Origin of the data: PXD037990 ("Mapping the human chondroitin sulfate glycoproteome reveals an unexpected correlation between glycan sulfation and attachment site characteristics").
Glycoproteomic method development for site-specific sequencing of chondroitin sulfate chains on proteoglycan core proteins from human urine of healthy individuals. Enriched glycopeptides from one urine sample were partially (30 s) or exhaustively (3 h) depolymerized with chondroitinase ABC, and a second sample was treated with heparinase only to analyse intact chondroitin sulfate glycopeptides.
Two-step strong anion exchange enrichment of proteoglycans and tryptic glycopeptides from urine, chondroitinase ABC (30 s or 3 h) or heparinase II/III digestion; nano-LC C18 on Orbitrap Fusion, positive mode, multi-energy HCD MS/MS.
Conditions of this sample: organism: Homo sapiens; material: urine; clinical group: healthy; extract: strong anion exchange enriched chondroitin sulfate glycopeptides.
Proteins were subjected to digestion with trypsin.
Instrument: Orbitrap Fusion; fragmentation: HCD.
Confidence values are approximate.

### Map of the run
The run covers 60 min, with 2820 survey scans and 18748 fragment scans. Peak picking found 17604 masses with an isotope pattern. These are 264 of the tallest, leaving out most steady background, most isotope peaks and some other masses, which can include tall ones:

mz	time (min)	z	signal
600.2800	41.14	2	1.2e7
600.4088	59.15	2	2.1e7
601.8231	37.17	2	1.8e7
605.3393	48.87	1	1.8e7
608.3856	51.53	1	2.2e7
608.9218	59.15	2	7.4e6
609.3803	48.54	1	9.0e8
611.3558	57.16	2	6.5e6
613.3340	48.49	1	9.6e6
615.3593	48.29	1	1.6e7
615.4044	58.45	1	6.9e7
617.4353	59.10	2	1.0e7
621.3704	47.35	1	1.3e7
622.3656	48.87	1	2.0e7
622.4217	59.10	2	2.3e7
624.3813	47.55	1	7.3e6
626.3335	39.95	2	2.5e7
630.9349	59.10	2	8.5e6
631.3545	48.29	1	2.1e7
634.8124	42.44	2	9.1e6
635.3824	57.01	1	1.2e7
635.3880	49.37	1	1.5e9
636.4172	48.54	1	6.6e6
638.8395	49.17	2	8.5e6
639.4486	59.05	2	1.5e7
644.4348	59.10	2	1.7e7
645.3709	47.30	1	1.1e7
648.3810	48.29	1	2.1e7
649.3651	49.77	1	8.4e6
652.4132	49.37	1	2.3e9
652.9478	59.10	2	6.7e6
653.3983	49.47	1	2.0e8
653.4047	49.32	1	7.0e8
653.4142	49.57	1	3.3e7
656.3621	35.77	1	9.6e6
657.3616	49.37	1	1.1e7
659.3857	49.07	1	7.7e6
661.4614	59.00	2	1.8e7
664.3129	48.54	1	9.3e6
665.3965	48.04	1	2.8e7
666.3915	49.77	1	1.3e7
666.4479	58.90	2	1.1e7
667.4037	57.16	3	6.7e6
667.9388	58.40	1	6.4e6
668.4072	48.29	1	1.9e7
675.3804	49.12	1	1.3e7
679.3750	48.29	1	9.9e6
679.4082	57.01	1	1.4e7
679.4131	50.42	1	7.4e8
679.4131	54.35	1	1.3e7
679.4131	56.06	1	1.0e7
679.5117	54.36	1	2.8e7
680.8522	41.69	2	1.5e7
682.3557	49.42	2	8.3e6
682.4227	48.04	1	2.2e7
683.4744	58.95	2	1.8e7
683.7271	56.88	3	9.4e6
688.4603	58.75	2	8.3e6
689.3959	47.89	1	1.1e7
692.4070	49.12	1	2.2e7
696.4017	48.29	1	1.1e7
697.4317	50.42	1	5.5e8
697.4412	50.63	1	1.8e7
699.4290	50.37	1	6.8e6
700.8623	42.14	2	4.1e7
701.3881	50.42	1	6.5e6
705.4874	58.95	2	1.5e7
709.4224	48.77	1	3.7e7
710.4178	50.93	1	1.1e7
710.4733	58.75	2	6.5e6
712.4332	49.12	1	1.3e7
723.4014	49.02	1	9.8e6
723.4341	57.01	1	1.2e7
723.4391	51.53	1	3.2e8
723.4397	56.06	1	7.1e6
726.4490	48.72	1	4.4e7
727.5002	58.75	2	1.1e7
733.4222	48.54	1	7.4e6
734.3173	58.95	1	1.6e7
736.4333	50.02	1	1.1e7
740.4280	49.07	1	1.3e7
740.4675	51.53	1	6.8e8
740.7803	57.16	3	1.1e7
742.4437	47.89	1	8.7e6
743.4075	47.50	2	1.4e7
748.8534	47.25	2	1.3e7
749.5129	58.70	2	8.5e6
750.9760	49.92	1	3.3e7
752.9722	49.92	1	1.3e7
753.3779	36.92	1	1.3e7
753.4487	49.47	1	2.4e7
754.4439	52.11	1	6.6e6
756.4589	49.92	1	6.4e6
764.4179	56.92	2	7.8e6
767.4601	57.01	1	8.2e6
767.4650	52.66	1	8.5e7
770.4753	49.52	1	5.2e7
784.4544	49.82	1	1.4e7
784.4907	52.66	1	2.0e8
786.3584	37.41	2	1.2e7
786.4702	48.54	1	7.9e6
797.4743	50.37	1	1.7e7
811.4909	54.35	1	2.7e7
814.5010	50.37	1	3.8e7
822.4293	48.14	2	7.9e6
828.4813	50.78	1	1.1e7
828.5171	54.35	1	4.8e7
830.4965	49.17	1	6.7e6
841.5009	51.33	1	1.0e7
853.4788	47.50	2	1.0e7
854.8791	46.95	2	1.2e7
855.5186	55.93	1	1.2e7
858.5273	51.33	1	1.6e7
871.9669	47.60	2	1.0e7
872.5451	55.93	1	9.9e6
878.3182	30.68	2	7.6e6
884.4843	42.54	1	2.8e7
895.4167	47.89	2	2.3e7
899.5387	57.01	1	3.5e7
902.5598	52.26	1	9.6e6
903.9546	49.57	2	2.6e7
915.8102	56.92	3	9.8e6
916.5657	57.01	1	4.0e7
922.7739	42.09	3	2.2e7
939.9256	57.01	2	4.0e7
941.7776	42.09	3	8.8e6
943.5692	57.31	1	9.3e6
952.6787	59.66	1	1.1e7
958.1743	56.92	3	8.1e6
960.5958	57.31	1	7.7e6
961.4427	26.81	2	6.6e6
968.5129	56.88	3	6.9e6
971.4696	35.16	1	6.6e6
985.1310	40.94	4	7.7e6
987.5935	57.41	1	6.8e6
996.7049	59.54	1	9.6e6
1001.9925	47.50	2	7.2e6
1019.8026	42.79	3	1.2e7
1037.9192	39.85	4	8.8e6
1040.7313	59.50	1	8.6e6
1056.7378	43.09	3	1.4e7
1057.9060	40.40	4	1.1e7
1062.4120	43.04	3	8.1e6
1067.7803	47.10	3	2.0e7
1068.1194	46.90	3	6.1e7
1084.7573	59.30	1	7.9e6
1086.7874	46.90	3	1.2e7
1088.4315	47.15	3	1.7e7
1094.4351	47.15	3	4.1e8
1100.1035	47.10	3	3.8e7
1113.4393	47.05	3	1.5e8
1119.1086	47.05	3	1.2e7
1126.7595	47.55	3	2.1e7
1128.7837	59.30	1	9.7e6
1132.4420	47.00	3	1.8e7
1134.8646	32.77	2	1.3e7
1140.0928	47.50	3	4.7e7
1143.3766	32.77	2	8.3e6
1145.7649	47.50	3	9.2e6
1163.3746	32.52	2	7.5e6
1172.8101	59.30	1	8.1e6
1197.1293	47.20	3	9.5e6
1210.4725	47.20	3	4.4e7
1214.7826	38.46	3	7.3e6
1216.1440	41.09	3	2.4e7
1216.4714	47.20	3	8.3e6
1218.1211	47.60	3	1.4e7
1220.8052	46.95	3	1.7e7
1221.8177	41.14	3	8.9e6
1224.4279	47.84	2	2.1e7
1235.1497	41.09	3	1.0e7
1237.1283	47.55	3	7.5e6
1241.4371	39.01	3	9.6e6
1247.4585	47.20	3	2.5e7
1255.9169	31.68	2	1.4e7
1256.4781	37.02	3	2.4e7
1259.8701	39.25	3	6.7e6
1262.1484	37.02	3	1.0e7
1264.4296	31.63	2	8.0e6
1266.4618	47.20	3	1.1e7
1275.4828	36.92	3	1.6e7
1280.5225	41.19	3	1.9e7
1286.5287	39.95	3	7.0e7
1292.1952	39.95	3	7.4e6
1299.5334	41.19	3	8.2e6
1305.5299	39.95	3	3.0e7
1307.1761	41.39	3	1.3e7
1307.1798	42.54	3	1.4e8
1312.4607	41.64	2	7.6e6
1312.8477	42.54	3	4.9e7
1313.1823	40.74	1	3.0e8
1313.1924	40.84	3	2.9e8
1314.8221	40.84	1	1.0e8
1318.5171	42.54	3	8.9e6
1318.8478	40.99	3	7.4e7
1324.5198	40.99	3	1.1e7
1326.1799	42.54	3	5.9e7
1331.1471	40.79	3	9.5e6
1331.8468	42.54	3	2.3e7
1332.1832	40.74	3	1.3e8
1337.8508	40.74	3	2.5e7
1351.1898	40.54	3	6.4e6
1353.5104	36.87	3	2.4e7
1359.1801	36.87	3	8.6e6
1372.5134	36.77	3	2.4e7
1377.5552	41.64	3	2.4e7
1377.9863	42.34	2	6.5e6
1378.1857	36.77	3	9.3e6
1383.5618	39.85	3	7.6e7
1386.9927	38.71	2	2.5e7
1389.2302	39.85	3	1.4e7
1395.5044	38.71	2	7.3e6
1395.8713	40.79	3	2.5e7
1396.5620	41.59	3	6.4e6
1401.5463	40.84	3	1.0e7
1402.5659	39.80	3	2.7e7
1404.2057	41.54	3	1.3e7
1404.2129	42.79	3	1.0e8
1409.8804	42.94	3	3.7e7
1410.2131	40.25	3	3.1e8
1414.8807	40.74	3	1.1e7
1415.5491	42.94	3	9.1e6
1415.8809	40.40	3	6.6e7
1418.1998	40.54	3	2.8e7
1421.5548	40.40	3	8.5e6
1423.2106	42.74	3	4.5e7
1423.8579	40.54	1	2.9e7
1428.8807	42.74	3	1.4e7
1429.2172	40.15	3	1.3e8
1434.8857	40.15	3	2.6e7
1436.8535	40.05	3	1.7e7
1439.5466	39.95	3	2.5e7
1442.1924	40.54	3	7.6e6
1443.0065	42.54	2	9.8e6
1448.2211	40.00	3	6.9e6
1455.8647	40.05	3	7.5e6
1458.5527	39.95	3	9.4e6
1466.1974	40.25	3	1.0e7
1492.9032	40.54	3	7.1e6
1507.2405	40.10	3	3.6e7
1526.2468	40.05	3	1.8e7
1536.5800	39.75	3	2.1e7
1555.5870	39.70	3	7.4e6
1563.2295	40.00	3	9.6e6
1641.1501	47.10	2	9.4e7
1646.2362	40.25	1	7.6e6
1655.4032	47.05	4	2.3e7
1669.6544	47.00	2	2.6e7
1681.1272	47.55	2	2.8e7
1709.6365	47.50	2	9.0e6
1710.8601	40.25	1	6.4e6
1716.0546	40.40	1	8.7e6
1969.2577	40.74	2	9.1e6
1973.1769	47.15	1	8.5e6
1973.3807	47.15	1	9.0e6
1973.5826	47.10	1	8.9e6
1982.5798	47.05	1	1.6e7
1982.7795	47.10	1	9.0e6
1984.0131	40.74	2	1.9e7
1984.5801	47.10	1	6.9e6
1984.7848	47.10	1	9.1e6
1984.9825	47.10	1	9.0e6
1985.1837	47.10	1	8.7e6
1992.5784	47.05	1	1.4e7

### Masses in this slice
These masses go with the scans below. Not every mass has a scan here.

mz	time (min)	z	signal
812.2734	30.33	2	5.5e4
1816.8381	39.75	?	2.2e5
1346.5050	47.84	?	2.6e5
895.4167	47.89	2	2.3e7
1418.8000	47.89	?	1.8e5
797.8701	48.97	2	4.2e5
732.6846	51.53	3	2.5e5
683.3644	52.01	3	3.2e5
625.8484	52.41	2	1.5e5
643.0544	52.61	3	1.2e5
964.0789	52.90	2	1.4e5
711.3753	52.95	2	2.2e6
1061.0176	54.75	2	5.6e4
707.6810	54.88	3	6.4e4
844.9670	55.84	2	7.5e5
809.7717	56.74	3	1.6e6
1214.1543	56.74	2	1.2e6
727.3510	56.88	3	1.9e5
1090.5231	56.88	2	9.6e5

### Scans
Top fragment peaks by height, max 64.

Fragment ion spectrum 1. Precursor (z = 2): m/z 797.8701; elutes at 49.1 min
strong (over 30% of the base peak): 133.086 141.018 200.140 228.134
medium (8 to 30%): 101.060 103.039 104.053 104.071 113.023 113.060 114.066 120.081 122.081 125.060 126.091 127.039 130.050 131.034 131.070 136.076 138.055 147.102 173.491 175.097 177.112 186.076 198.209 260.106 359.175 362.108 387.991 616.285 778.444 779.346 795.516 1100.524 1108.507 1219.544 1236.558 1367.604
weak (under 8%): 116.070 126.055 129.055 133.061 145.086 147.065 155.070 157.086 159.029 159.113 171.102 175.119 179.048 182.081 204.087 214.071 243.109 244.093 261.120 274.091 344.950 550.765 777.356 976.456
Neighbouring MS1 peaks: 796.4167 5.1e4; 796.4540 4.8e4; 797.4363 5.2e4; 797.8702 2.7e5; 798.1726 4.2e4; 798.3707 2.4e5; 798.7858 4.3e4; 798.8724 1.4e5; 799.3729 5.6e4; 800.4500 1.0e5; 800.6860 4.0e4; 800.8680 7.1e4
Peak annotations: 133.061 = y(1) +N; 261.120 = y(2) +Q; 616.285 = y(5) +HFA; 779.346 = y(6) +Y; 1108.507 = y(9) +SEI; 1236.558 = y(10) +Q; 1367.604 = y(11) +M; 228.134 = b(2) +NL; 359.175 = b(3) +M; 243.109 = y(2)-H2O; 244.093 = y(2)-NH3; 1219.544 = y(10)-NH3; 200.140 = a(2); 104.053 = immonium M; 120.081 = immonium F; 136.076 = immonium Y
Best candidate: NLMQSEIYHFAQN
Chance of being right: 0.99
Also possible: nothing close

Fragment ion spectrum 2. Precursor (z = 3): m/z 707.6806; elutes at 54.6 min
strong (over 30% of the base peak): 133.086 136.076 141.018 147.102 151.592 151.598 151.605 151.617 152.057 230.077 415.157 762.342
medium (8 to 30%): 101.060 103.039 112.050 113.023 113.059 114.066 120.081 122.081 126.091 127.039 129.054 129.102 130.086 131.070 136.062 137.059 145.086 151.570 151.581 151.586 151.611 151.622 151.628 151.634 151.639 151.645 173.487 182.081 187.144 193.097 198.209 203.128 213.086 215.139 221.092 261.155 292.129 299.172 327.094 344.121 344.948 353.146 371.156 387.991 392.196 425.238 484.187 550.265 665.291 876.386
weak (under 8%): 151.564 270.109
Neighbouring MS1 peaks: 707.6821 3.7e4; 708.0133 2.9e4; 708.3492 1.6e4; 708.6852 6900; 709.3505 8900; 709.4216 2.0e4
Peak annotations: 261.155 = y(2) +NK; 392.196 = y(3) +M; 550.265 = y(5) +GT; 665.291 = y(6) +D; 762.342 = y(7) +P; 876.386 = y(8) +N; 230.077 = b(2) +DN; 344.121 = b(3) +N; 415.157 = b(4) +A; 129.102 = y(1)-H2O; 130.086 = y(1)-NH3; 327.094 = b(3)-NH3; 270.109 = internal PDG; 292.129 = internal GYA; 299.172 = internal NAI; 371.156 = internal PDGT; 136.076 = immonium Y
Best candidate: DNNAIVTLGYALNPDGTMNK
Chance of being right: 0.90
Also possible: nothing close

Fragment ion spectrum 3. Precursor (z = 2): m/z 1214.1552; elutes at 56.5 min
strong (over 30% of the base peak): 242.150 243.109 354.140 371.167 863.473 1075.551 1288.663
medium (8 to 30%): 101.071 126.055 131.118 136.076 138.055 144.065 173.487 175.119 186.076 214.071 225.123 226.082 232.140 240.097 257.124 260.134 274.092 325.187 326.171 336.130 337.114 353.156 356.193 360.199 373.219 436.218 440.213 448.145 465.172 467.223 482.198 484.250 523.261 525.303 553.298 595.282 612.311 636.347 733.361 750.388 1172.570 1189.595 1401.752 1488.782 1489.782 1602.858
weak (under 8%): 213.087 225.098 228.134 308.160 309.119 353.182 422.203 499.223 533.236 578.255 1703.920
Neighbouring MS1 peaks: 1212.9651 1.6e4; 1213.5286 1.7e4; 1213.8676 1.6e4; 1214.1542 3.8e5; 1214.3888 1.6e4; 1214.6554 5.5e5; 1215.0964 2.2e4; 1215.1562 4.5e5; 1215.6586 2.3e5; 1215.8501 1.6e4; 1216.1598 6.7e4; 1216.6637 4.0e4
Peak annotations: 175.119 = y(1) +R; 232.140 = y(2) +G; 360.199 = y(3) +Q; 523.261 = y(4) +Y; 636.347 = y(5) +L; 750.388 = y(6) +N; 863.473 = y(7) +L; 1075.551 = y(9) +PD; 1189.595 = y(10) +N; 1288.663 = y(11) +V; 1401.752 = y(12) +I; 1488.782 = y(13) +S; 242.150 = b(2) +IQ; 356.193 = b(3) +N; 484.250 = b(4) +Q; 612.311 = b(5) +Q; 733.361 = y(6)-NH3; 1172.570 = y(10)-NH3; 225.123 = b(2)-NH3; 467.223 = b(4)-NH3; 595.282 = b(5)-NH3; 213.087 = internal PD; 228.134 = internal LN; 243.109 = internal QN; 257.124 = internal QQ; 326.171 = internal PDL; 371.167 = internal QNQ; 440.213 = internal NPDL; 499.223 = internal QNQQ; 553.298 = internal PDLNL; 101.071 = immonium Q; 136.076 = immonium Y; 1489.782 = y(13) 13C
Best candidate: IQNQQLTLSIVNPDLNLYQGR
Chance of being right: 0.99
Also possible: nothing close

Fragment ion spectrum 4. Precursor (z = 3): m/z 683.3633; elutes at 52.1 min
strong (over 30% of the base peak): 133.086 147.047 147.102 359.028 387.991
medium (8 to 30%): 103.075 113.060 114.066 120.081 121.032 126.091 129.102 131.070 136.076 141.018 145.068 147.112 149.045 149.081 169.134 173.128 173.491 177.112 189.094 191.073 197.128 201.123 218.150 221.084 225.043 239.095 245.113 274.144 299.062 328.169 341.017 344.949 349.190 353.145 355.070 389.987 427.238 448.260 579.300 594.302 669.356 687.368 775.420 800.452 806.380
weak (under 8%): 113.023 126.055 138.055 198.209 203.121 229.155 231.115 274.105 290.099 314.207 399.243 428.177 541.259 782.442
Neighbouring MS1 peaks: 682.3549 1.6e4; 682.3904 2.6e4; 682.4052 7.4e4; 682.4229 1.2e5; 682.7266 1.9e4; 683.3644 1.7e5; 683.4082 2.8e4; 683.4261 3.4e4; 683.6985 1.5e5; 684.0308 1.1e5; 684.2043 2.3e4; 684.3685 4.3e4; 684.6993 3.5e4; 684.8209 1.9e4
Peak annotations: 147.112 = y(1) +K; 218.150 = y(2) +A; 349.190 = y(3) +M; 448.260 = y(4) +V; 579.300 = y(5) +M; 775.420 = y(7) +PV; 687.368 = b(7); 800.452 = b(8) +L; 129.102 = y(1)-H2O; 201.123 = y(2)-NH3; 669.356 = b(7)-H2O; 782.442 = b(8)-H2O
Best candidate: LKSADATLLSSDAPVMVMAK
Chance of being right: 0.90
Also possible: nothing close

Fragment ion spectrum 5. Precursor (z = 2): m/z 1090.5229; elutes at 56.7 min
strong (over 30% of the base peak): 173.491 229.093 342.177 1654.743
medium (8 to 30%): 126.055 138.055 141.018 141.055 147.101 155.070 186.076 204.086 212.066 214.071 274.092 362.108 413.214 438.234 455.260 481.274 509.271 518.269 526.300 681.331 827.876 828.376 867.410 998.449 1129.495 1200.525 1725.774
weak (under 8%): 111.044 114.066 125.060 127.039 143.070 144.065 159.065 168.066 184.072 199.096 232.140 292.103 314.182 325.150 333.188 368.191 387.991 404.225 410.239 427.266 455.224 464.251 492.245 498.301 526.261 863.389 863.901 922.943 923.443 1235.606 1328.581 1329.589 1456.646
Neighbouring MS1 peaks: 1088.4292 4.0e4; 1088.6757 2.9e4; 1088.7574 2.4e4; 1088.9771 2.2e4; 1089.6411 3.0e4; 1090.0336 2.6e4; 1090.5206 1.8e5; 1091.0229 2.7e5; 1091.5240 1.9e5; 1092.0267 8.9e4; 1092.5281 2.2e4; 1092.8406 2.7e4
Peak annotations: 232.140 = y(2) +GR; 333.188 = y(3) +T; 404.225 = y(4) +A; 518.269 = y(5) +N; 681.331 = y(6) +Y; 867.410 = y(7) +W; 998.449 = y(8) +M; 1129.495 = y(9) +M; 1200.525 = y(10) +A; 1328.581 = y(11) +Q; 1456.646 = y(12) +Q; 1654.743 = y(14) +PT; 827.876 = y(14)²⁺; 1725.774 = y(15) +A; 863.389 = y(15)²⁺; 229.093 = b(2) +NN; 342.177 = b(3) +L; 455.260 = b(4) +L; 526.300 = b(5) +A; 212.066 = b(2)-NH3; 325.150 = b(3)-NH3; 438.234 = b(4)-NH3; 509.271 = b(5)-NH3; 314.182 = a(3); 427.266 = a(4); 498.301 = a(5); 455.224 = internal PTQQ; 526.261 = internal PTQQA; 828.376 = y(14)²⁺ 13C; 1329.589 = y(11) 13C
Best candidate: NNLLAPTQQAMMWYNATGR
Chance of being right: 0.99
Also possible: nothing close

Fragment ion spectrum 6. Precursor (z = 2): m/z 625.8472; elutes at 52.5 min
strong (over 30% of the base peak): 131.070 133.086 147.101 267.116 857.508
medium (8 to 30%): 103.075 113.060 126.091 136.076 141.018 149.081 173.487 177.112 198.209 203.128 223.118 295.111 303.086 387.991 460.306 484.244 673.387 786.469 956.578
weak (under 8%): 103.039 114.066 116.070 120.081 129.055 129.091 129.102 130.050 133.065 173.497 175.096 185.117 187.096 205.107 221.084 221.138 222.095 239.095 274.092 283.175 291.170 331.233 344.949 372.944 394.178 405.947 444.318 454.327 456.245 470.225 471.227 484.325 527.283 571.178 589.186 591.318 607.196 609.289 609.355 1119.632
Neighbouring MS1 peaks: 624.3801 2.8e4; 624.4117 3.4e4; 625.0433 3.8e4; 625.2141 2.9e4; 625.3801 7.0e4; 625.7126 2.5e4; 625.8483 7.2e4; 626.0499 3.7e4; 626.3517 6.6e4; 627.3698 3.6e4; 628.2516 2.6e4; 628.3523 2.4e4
Peak annotations: 331.233 = y(3) +LAK; 444.318 = y(4) +L; 673.387 = y(6) +ND; 786.469 = y(7) +I; 857.508 = y(8) +A; 956.578 = y(9) +V; 1119.632 = y(10) +Y; 295.111 = b(2) +MY; 394.178 = b(3) +V; 129.102 = y(1)-H2O; 267.116 = a(2); 456.245 = internal INDL; 136.076 = immonium Y
Best candidate: MYVAINDLLAK
Chance of being right: 0.99
Also possible: nothing close

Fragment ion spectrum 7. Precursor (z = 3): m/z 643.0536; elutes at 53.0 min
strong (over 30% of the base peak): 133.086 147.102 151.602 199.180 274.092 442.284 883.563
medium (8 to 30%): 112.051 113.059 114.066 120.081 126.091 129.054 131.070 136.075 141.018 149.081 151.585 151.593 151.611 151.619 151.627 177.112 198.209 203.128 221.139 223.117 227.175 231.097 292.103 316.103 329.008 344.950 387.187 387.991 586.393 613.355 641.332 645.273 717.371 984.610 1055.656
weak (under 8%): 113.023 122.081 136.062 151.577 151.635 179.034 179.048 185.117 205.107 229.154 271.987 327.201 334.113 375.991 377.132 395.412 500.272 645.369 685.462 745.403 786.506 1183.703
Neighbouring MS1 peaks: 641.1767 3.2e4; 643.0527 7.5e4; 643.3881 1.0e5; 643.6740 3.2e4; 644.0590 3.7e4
Peak annotations: 586.393 = y(5); 685.462 = y(6) +V; 786.506 = y(7) +T; 883.563 = y(8) +P; 442.284 = y(8)²⁺; 984.610 = y(9) +T; 1055.656 = y(10) +A; 1183.703 = y(11) +Q; 227.175 = b(2) +LI; 229.154 = y(2)-NH3; 613.355 = b(6)-H2O; 199.180 = a(2); 327.201 = internal VIN
Best candidate: LITTTTIQATPTVINLVK
Chance of being right: 0.90
Also possible: nothing close

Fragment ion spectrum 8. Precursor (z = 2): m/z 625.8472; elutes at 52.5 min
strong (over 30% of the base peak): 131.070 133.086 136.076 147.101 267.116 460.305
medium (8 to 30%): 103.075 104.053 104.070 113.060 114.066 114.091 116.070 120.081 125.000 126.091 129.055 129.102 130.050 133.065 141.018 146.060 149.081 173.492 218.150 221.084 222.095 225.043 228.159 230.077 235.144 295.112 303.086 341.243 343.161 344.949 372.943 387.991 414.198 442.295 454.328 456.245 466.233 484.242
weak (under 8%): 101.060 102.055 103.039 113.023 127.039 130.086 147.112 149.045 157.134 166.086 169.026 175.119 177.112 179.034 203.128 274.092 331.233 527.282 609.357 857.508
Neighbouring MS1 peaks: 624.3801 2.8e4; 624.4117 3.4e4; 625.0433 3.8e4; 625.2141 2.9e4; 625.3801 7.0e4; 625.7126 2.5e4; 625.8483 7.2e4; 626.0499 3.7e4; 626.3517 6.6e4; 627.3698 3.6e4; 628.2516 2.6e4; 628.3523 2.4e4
Same precursor as scan 6 and at about the same time. The peaks in common include that scan's b(2), y(3) and y(8).
Peak annotations: 147.112 = y(1) +K; 218.150 = y(2) +A; 331.233 = y(3) +L; 857.508 = y(8); 295.112 = b(2) +MY; 129.102 = y(1)-H2O; 130.086 = y(1)-NH3; 267.116 = a(2); 104.053 = immonium M; 136.076 = immonium Y
Best candidate: MYVAINDLLAK
Chance of being right: 0.60
Also possible: nothing close

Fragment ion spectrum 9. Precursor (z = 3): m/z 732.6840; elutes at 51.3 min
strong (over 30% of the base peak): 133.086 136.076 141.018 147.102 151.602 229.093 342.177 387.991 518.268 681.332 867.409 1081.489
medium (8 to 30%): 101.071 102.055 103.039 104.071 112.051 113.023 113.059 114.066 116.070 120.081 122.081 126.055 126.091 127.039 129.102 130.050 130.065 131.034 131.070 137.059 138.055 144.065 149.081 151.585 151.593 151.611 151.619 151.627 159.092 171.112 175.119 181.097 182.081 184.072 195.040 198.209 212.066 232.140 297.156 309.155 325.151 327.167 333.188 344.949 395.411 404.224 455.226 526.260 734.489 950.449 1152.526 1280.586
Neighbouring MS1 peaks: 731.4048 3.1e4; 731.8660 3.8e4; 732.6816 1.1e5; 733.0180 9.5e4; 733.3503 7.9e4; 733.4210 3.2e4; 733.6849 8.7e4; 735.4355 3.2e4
Relative to scan 5, the neutral mass is about 16.00 Da heavier. Recurring here: scan 5's b(2), b(3), y(2), y(3), y(4), y(5), y(6) and y(7).
Peak annotations: 175.119 = y(1) +R; 232.140 = y(2) +G; 333.188 = y(3) +T; 404.224 = y(4) +A; 518.268 = y(5) +N; 681.332 = y(6) +Y; 867.409 = y(7) +W; 229.093 = b(2) +NN; 342.177 = b(3) +L; 1081.489 = y(9)-CH4SO; 1152.526 = y(10)-CH4SO; 1280.586 = y(11)-CH4SO; 212.066 = b(2)-NH3; 325.151 = b(3)-NH3; 309.155 = internal PTQ-H2O; 327.167 = internal PTQ; 455.226 = internal PTQQ; 526.260 = internal PTQQA; 101.071 = immonium Q; 136.076 = immonium Y; 159.092 = immonium W
Best candidate: NNLLAPTQQAM[Oxidation]MWYNATGR
Chance of being right: 0.50
Also possible: NNLLAPTQQAMM[Oxidation]WYNATGR [0.45]
Positional isomers that this scan does not fully resolve.

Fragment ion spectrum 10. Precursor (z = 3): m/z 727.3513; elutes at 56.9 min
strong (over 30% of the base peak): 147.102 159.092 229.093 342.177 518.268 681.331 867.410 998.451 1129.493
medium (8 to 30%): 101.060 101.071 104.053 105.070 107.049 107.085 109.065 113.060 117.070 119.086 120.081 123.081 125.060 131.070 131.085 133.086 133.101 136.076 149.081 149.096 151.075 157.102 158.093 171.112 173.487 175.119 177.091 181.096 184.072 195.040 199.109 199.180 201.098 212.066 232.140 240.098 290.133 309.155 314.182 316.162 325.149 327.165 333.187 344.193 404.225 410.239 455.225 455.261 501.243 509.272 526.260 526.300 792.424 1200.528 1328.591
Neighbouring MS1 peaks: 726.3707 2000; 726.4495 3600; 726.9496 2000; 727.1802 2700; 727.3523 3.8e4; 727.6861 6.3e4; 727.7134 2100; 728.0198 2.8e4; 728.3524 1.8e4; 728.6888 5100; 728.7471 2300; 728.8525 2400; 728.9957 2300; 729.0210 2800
Same neutral mass as scan 5, at another charge and at about the same time. Shared peaks include that scan's y(4), y(5), y(6), y(7), y(8), y(9), y(10) and y(11).
Peak annotations: 175.119 = y(1) +R; 232.140 = y(2) +G; 333.187 = y(3) +T; 404.225 = y(4) +A; 518.268 = y(5) +N; 681.331 = y(6) +Y; 867.410 = y(7) +W; 998.451 = y(8) +M; 1129.493 = y(9) +M; 1200.528 = y(10) +A; 1328.591 = y(11) +Q; 229.093 = b(2) +NN; 342.177 = b(3) +L; 455.261 = b(4) +L; 526.300 = b(5) +A; 158.093 = y(1)-NH3; 316.162 = y(3)-NH3; 501.243 = y(5)-NH3; 212.066 = b(2)-NH3; 325.149 = b(3)-NH3; 509.272 = b(5)-NH3; 201.098 = a(2); 314.182 = a(3); 171.112 = internal PT-CO; 181.096 = internal PT-H2O; 199.109 = internal PT; 309.155 = internal PTQ-H2O; 327.165 = internal PTQ; 455.225 = internal PTQQ; 526.260 = internal PTQQA; 101.071 = immonium Q; 104.053 = immonium M; 136.076 = immonium Y; 159.092 = immonium W
Best candidate: NNLLAPTQQAMMWYNATGR
Chance of being right: 0.99
Also possible: nothing close

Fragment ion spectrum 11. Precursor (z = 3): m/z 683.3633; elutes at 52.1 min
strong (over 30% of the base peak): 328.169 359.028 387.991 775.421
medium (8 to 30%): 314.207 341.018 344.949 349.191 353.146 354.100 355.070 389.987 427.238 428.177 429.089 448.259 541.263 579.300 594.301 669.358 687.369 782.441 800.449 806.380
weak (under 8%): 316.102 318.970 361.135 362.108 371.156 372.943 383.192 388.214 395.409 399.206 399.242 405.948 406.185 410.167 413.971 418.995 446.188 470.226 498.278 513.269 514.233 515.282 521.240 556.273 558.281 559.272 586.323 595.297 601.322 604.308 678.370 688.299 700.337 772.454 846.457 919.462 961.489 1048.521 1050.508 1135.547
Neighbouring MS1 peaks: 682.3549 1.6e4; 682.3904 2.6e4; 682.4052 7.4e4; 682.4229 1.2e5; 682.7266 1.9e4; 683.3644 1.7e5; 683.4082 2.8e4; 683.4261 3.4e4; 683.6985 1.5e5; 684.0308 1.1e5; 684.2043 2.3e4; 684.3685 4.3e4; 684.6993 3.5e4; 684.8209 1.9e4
The same precursor as scan 4 and at about the same time. Shared peaks include scan 4's b(7), b(8), y(3), y(4), y(5) and y(7).
Peak annotations: 349.191 = y(3) +MAK; 448.259 = y(4) +V; 579.300 = y(5) +M; 678.370 = y(6) +V; 775.421 = y(7) +P; 388.214 = y(7)²⁺; 846.457 = y(8) +A; 961.489 = y(9) +D; 1048.521 = y(10) +S; 1135.547 = y(11) +S; 515.282 = b(5); 586.323 = b(6) +A; 687.369 = b(7) +T; 800.449 = b(8) +L; 559.272 = y(11)-H2O²⁺; 669.358 = b(7)-H2O; 782.441 = b(8)-H2O; 772.454 = a(8); 314.207 = internal LLS; 328.169 = internal PVM; 361.135 = internal SSDA; 371.156 = internal SDAP; 383.192 = internal DAPV; 399.206 = internal APVM; 427.238 = internal PVMV; 558.281 = internal PVMVM
Best candidate: LKSADATLLSSDAPVMVMAK
Chance of being right: 0.99
Also possible: nothing close

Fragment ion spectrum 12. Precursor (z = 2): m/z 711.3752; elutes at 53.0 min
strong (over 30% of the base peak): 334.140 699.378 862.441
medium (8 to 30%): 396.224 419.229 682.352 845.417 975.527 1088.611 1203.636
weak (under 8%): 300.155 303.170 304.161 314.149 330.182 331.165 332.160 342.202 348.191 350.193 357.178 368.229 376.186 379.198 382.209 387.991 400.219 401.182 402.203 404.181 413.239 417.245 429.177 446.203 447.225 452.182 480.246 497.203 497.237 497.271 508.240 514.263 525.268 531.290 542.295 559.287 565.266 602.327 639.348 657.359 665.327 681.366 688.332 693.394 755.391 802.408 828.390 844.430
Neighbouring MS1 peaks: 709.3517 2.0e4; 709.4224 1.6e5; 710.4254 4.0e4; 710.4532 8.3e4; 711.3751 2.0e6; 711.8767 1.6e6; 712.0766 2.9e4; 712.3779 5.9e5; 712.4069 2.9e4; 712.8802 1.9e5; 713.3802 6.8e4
Peak annotations: 304.161 = y(2) +ER; 417.245 = y(3) +L; 531.290 = y(4) +N; 602.327 = y(5) +A; 699.378 = y(6) +P; 350.193 = y(6)²⁺; 862.441 = y(7) +Y; 975.527 = y(8) +I; 1088.611 = y(9) +L; 1203.636 = y(10) +D; 334.140 = b(3) +AFD; 447.225 = b(4) +L; 400.219 = y(3)-NH3; 514.263 = y(4)-NH3; 681.366 = y(6)-H2O; 682.352 = y(6)-NH3; 844.430 = y(7)-H2O; 845.417 = y(7)-NH3; 542.295 = b(5)-H2O; 802.408 = b(7)-H2O; 419.229 = a(4); 332.160 = internal YPA; 342.202 = internal DLI; 357.178 = internal NLE; 376.186 = internal FDL; 396.224 = internal PANL; 446.203 = internal YPAN; 525.268 = internal PANLE
Best candidate: AFDLIYPANLER
Chance of being right: 0.99
Also possible: nothing close

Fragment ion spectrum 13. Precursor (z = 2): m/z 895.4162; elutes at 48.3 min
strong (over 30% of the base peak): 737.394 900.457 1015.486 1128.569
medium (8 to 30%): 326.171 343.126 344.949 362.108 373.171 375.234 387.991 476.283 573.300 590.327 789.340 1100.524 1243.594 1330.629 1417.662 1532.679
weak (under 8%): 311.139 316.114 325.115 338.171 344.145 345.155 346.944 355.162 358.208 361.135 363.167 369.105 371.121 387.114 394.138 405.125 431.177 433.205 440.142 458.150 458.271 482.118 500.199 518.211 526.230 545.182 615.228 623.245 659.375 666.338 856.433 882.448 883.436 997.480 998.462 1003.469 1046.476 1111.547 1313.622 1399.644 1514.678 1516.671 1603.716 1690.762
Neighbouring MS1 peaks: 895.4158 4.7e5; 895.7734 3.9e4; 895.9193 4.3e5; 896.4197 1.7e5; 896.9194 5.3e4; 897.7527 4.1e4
Peak annotations: 375.234 = y(3) +LSR; 476.283 = y(4) +T; 590.327 = y(5) +N; 737.394 = y(6) +F; 900.457 = y(7) +Y; 1015.486 = y(8) +D; 1128.569 = y(9) +L; 1243.594 = y(10) +D; 1330.629 = y(11) +S; 1417.662 = y(12) +S; 1532.679 = y(13) +D; 1603.716 = y(14) +A; 1690.762 = y(15) +S; 373.171 = b(4); 358.208 = y(3)-NH3; 458.271 = y(4)-H2O; 573.300 = y(5)-NH3; 882.448 = y(7)-H2O; 883.436 = y(7)-NH3; 997.480 = y(8)-H2O; 998.462 = y(8)-NH3; 1111.547 = y(9)-NH3; 1399.644 = y(12)-H2O; 1514.678 = y(13)-H2O; 355.162 = b(4)-H2O; 311.139 = internal YF; 344.145 = internal DLD; 345.155 = internal FNT-H2O; 361.135 = internal SADS; 363.167 = internal FNT; 405.125 = internal DSSD; 431.177 = internal SDLD; 526.230 = internal YFNT
Best candidate: VSADSSDLDYFNTLSR
Chance of being right: 0.99
Also possible: nothing close

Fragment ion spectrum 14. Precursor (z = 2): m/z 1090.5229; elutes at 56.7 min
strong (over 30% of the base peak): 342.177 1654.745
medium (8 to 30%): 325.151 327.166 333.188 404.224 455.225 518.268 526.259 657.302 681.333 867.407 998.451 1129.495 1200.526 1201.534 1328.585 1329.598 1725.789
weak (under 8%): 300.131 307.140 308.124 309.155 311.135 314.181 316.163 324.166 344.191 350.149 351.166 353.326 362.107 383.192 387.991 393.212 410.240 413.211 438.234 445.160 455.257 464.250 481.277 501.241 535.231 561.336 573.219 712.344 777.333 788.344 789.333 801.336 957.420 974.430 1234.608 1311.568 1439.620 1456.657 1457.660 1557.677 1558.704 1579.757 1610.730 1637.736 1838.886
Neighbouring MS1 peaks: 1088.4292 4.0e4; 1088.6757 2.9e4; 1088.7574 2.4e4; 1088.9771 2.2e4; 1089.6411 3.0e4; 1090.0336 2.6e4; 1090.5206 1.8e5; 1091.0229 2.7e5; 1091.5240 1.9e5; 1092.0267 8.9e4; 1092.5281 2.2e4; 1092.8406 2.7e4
Same precursor as scan 5 and at about the same time. The peaks in common include that scan's y(7), y(8), y(9), y(10), y(11), y(12), y(14) and y(15).
Peak annotations: 333.188 = y(3) +TGR; 404.224 = y(4) +A; 518.268 = y(5) +N; 681.333 = y(6) +Y; 867.407 = y(7) +W; 998.451 = y(8) +M; 1129.495 = y(9) +M; 1200.526 = y(10) +A; 1328.585 = y(11) +Q; 1456.657 = y(12) +Q; 1557.677 = y(13) +T; 1654.745 = y(14) +P; 1725.789 = y(15) +A; 1838.886 = y(16) +L; 342.177 = b(3) +NNL; 455.257 = b(4) +L; 316.163 = y(3)-NH3; 501.241 = y(5)-NH3; 1311.568 = y(11)-NH3; 1439.620 = y(12)-NH3; 1637.736 = y(14)-NH3; 324.166 = b(3)-H2O; 325.151 = b(3)-NH3; 438.234 = b(4)-NH3; 314.181 = a(3); 309.155 = internal PTQ-H2O; 327.166 = internal PTQ; 350.149 = internal WY; 455.225 = internal PTQQ; 526.259 = internal PTQQA; 535.231 = internal WYNA; 657.302 = internal PTQQAM; 1201.534 = y(10) 13C; 1329.598 = y(11) 13C; 1457.660 = y(12) 13C
Best candidate: NNLLAPTQQAMMWYNATGR
Chance of being right: 0.99
Also possible: nothing close

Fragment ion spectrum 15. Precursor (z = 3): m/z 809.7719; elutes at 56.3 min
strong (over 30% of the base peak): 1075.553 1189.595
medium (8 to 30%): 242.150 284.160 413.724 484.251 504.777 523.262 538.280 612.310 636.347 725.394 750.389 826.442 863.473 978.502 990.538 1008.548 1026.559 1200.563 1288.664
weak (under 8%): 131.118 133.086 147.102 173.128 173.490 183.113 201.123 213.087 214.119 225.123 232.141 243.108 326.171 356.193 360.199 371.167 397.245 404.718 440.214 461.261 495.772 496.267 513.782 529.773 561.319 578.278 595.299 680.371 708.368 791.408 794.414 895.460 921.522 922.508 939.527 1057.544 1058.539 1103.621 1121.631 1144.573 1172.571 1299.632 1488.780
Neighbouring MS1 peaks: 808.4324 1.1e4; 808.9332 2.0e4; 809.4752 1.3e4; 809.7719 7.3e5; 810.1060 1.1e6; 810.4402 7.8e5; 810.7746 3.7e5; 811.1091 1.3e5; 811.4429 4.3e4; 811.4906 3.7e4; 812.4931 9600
The same neutral mass as scan 3, at another charge and at about the same time. Recurring here: scan 3's y(4), y(5), y(6), y(7), y(9), y(10), y(11) and y(13).
Peak annotations: 232.141 = y(2) +GR; 360.199 = y(3) +Q; 523.262 = y(4) +Y; 636.347 = y(5) +L; 750.389 = y(6) +N; 863.473 = y(7) +L; 978.502 = y(8) +D; 1075.553 = y(9) +P; 538.280 = y(9)²⁺; 1189.595 = y(10) +N; 595.299 = y(10)²⁺; 1288.664 = y(11) +V; 1488.780 = y(13) +SI; 242.150 = b(2) +IQ; 356.193 = b(3) +N; 484.251 = b(4) +Q; 612.310 = b(5) +Q; 725.394 = b(6) +L; 826.442 = b(7) +T; 939.527 = b(8) +L; 1026.559 = b(9) +S; 1057.544 = y(9)-H2O; 1172.571 = y(10)-NH3; 225.123 = b(2)-NH3; 708.368 = b(6)-NH3; 921.522 = b(8)-H2O; 1008.548 = b(9)-H2O; 1121.631 = b(10)-H2O; 173.128 = internal LS-CO; 183.113 = internal LS-H2O; 201.123 = internal LS; 213.087 = internal PD; 214.119 = internal VN; 243.108 = internal QN; 326.171 = internal PDL; 371.167 = internal QNQ; 440.214 = internal NPDL
Best candidate: IQNQQLTLSIVNPDLNLYQGR
Chance of being right: 0.99
Also possible: nothing close

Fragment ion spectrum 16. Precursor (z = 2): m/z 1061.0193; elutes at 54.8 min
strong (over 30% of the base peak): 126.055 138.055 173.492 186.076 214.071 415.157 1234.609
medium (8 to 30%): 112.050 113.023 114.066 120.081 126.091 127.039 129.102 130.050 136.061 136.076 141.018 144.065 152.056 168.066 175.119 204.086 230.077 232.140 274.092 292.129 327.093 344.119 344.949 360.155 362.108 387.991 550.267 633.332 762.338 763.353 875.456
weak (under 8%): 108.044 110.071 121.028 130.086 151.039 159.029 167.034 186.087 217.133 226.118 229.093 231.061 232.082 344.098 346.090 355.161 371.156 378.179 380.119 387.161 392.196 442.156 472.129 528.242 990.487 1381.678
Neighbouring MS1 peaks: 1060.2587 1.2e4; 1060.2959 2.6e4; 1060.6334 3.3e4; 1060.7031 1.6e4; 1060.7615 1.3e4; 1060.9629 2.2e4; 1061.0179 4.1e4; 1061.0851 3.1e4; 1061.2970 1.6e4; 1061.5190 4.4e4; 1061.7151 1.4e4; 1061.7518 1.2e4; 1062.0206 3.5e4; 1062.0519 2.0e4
Same neutral mass as scan 2, at another charge and at about the same time. Recurring here: that scan's b(2), b(3), b(4), y(3), y(5) and y(7).
Peak annotations: 392.196 = y(3) +MNK; 550.267 = y(5) +GT; 762.338 = y(7) +PD; 230.077 = b(2) +DN; 344.119 = b(3) +N; 415.157 = b(4) +A; 528.242 = b(5) +I; 129.102 = y(1)-H2O; 130.086 = y(1)-NH3; 327.093 = b(3)-NH3; 387.161 = a(4); 136.076 = immonium Y
Best candidate: DNNAIVTLGYALNPDGTMNK
Chance of being right: 0.90
Also possible: nothing close

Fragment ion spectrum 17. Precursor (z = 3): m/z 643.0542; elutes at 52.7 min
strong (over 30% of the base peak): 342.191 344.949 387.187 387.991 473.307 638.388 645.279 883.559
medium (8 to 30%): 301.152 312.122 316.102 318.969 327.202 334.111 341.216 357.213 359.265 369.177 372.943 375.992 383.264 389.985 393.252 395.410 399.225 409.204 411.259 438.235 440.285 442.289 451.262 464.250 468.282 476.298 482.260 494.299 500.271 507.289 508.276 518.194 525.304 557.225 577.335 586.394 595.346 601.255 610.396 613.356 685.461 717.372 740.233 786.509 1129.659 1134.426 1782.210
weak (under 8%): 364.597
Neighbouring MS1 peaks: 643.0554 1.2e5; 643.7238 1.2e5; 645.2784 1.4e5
The same precursor as scan 7 and at about the same time. Shared peaks include scan 7's y(5), y(6), y(7), y(8) and y(8)²⁺.
Peak annotations: 359.265 = y(3) +LVK; 473.307 = y(4) +N; 586.394 = y(5) +I; 685.461 = y(6) +V; 786.509 = y(7) +T; 883.559 = y(8) +P; 442.289 = y(8)²⁺; 411.259 = b(4)-H2O; 613.356 = b(6)-H2O; 301.152 = internal QAT; 327.202 = internal VIN; 341.216 = internal INL; 399.225 = internal TPTV; 440.285 = internal VINL; 525.304 = internal PTVIN; 638.388 = internal PTVINL
Best candidate: LITTTTIQATPTVINLVK
Chance of being right: 0.90
Also possible: nothing close

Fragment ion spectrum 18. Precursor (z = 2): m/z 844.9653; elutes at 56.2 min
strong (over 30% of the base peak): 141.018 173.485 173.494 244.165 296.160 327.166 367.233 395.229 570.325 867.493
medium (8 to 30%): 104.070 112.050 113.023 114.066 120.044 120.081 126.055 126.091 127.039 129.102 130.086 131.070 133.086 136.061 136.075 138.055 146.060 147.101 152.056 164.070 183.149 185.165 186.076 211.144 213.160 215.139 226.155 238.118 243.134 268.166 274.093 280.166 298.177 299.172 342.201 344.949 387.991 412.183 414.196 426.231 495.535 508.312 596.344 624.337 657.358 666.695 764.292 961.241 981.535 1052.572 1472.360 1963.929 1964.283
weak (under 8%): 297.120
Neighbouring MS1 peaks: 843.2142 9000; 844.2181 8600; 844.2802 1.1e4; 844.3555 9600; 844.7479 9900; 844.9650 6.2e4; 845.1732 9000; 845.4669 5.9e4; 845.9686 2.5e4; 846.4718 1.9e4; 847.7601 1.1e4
Peak annotations: 244.165 = y(2) +PK; 570.325 = y(6); 657.358 = y(7) +S; 867.493 = y(9) +PL; 981.535 = y(10) +N; 1052.572 = y(11) +A; 296.160 = b(3) +[Gln->pyro-Glu]-QAI; 395.229 = b(4) +V; 508.312 = b(5) +L; 129.102 = y(1)-H2O; 130.086 = y(1)-NH3; 226.155 = y(2)-H2O; 298.177 = y(3)-NH3; 268.166 = a(3); 367.233 = a(4); 327.166 = internal PTGA; 342.201 = internal VLE; 412.183 = internal EANP
Best candidate: [Gln->pyro-Glu]-QAIVLEANPLSPTGAPK
Chance of being right: 0.99
Also possible: nothing close

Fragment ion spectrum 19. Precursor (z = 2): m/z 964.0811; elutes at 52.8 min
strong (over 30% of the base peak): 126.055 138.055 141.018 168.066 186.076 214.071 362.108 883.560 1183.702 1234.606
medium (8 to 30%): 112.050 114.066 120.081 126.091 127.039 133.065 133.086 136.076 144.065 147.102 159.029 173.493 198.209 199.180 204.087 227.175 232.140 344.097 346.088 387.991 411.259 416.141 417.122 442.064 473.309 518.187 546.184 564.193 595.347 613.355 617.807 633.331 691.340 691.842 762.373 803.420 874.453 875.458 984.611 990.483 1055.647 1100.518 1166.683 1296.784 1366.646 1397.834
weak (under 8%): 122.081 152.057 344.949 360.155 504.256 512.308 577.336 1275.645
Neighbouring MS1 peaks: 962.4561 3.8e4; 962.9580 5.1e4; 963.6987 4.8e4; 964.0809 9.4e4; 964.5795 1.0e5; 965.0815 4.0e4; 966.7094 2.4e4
The same neutral mass as scan 7, at another charge and at about the same time. Shared peaks include that scan's b(2), y(8), y(9), y(10) and y(11).
Peak annotations: 473.309 = y(4); 883.560 = y(8); 984.611 = y(9) +T; 1055.647 = y(10) +A; 1183.702 = y(11) +Q; 1296.784 = y(12) +I; 1397.834 = y(13) +T; 227.175 = b(2) +LI; 1166.683 = y(11)-NH3; 411.259 = b(4)-H2O; 512.308 = b(5)-H2O; 613.355 = b(6)-H2O; 199.180 = a(2)
Best candidate: LITTTTIQATPTVINLVK
Chance of being right: 0.90
Also possible: nothing close

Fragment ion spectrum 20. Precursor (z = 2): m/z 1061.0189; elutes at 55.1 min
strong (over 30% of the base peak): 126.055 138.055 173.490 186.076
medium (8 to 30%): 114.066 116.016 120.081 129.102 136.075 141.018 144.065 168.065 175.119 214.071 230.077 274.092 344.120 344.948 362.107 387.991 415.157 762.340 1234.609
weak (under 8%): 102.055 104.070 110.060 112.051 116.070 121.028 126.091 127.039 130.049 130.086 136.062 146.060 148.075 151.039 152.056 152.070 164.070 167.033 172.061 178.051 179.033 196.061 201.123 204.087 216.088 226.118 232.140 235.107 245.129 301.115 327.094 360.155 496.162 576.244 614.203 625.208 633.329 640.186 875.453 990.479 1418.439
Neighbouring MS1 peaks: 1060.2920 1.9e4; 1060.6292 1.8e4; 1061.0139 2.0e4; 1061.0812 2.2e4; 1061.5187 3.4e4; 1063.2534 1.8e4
Same precursor as scan 16 and at about the same time. Recurring here: scan 16's b(2), b(3), b(4) and y(7).
Peak annotations: 762.340 = y(7); 230.077 = b(2) +DN; 344.120 = b(3) +N; 415.157 = b(4) +A; 129.102 = y(1)-H2O; 130.086 = y(1)-NH3; 327.094 = b(3)-NH3; 136.075 = immonium Y
Best candidate: DNNAIVTLGYALNPDGTMNK
Chance of being right: 0.60
Also possible: nothing close

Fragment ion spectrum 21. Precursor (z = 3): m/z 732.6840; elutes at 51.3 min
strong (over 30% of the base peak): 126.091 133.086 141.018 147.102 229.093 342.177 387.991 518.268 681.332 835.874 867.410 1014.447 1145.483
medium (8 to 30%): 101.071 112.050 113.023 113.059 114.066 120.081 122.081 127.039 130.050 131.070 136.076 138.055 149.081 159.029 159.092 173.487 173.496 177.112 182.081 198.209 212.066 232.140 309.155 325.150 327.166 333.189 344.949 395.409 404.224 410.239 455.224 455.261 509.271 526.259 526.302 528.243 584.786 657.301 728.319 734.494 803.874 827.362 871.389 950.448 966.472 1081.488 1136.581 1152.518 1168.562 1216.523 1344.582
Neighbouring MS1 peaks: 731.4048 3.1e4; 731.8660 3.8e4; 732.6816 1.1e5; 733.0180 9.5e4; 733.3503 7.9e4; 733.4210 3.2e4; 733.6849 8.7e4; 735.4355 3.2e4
Relative to scan 10, this peptide measures about 16.00 Da heavier. Shared peaks include scan 10's b(4), b(5), y(2), y(3), y(4), y(5), y(6) and y(7). Shifted by that mass: scan 10's y(8) to 1014.447, y(9) to 1145.483, y(10) to 1216.523, y(11) to 1344.582.
Peak annotations: 232.140 = y(2) +GR; 333.189 = y(3) +T; 404.224 = y(4) +A; 518.268 = y(5) +N; 681.332 = y(6) +Y; 867.410 = y(7) +W; 1014.447 = y(8) +M[Oxidation]; 1145.483 = y(9) +M; 1216.523 = y(10) +A; 1344.582 = y(11) +Q; 835.874 = y(14)²⁺ +PTQ; 871.389 = y(15)²⁺ +A; 229.093 = b(2) +NN; 342.177 = b(3) +L; 455.261 = b(4) +L; 526.302 = b(5) +A; 950.448 = y(8)-CH4SO; 1081.488 = y(9)-CH4SO; 1152.518 = y(10)-CH4SO; 803.874 = y(14)-CH4SO²⁺; 827.362 = y(14)-NH3²⁺; 212.066 = b(2)-NH3; 325.150 = b(3)-NH3; 509.271 = b(5)-NH3; 309.155 = internal PTQ-H2O; 327.166 = internal PTQ; 455.224 = internal PTQQ; 526.259 = internal PTQQA; 657.301 = internal PTQQAM; 101.071 = immonium Q; 136.076 = immonium Y; 159.092 = immonium W
Best candidate: NNLLAPTQQAMM[Oxidation]WYNATGR
Chance of being right: 0.98
Also possible: nothing close

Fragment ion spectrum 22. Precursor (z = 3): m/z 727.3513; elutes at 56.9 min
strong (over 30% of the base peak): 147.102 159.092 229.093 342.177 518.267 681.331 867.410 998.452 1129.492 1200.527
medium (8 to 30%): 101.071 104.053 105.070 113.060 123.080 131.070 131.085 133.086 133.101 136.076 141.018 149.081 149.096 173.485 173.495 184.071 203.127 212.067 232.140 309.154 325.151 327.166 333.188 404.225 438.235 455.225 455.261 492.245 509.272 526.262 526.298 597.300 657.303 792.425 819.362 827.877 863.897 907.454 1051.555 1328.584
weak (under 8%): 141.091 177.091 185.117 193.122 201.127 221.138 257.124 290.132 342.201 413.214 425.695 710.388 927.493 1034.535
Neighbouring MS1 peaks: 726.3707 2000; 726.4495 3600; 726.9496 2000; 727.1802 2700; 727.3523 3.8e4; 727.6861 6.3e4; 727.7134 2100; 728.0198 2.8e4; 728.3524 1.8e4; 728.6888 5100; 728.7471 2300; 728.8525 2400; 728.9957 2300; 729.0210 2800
The same precursor as scan 10 and at about the same time. Recurring here: that scan's y(4), y(5), y(6), y(7), y(8), y(9), y(10) and y(11).
Peak annotations: 232.140 = y(2) +GR; 333.188 = y(3) +T; 404.225 = y(4) +A; 518.267 = y(5) +N; 681.331 = y(6) +Y; 867.410 = y(7) +W; 998.452 = y(8) +M; 1129.492 = y(9) +M; 1200.527 = y(10) +A; 1328.584 = y(11) +Q; 827.877 = y(14)²⁺ +PTQ; 229.093 = b(2) +NN; 342.177 = b(3) +L; 455.261 = b(4) +L; 526.298 = b(5) +A; 1051.555 = b(10); 425.695 = y(7)-NH3²⁺; 819.362 = y(14)-NH3²⁺; 212.067 = b(2)-NH3; 325.151 = b(3)-NH3; 438.235 = b(4)-NH3; 509.272 = b(5)-NH3; 1034.535 = b(10)-NH3; 257.124 = internal QQ; 309.154 = internal PTQ-H2O; 327.166 = internal PTQ; 455.225 = internal PTQQ; 526.262 = internal PTQQA; 657.303 = internal PTQQAM; 101.071 = immonium Q; 104.053 = immonium M; 136.076 = immonium Y; 159.092 = immonium W
Best candidate: NNLLAPTQQAMMWYNATGR
Chance of being right: 0.99
Also possible: nothing close

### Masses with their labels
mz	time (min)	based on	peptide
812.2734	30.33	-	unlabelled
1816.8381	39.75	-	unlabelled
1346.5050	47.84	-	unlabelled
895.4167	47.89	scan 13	VSADSSDLDYFNTLSR
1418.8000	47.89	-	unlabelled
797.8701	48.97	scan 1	NLMQSEIYHFAQN
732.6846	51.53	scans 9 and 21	NNLLAPTQQAMM[Oxidation]WYNATGR
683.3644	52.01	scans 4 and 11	LKSADATLLSSDAPVMVMAK
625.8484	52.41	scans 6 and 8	MYVAINDLLAK
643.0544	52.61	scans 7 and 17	LITTTTIQATPTVINLVK
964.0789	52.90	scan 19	LITTTTIQATPTVINLVK
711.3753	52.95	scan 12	AFDLIYPANLER
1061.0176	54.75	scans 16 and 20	DNNAIVTLGYALNPDGTMNK
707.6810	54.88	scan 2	DNNAIVTLGYALNPDGTMNK
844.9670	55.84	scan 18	[Gln->pyro-Glu]-QAIVLEANPLSPTGAPK
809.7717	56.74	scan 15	IQNQQLTLSIVNPDLNLYQGR
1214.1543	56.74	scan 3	IQNQQLTLSIVNPDLNLYQGR
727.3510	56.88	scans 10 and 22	NNLLAPTQQAMMWYNATGR
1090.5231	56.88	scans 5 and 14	NNLLAPTQQAMMWYNATGR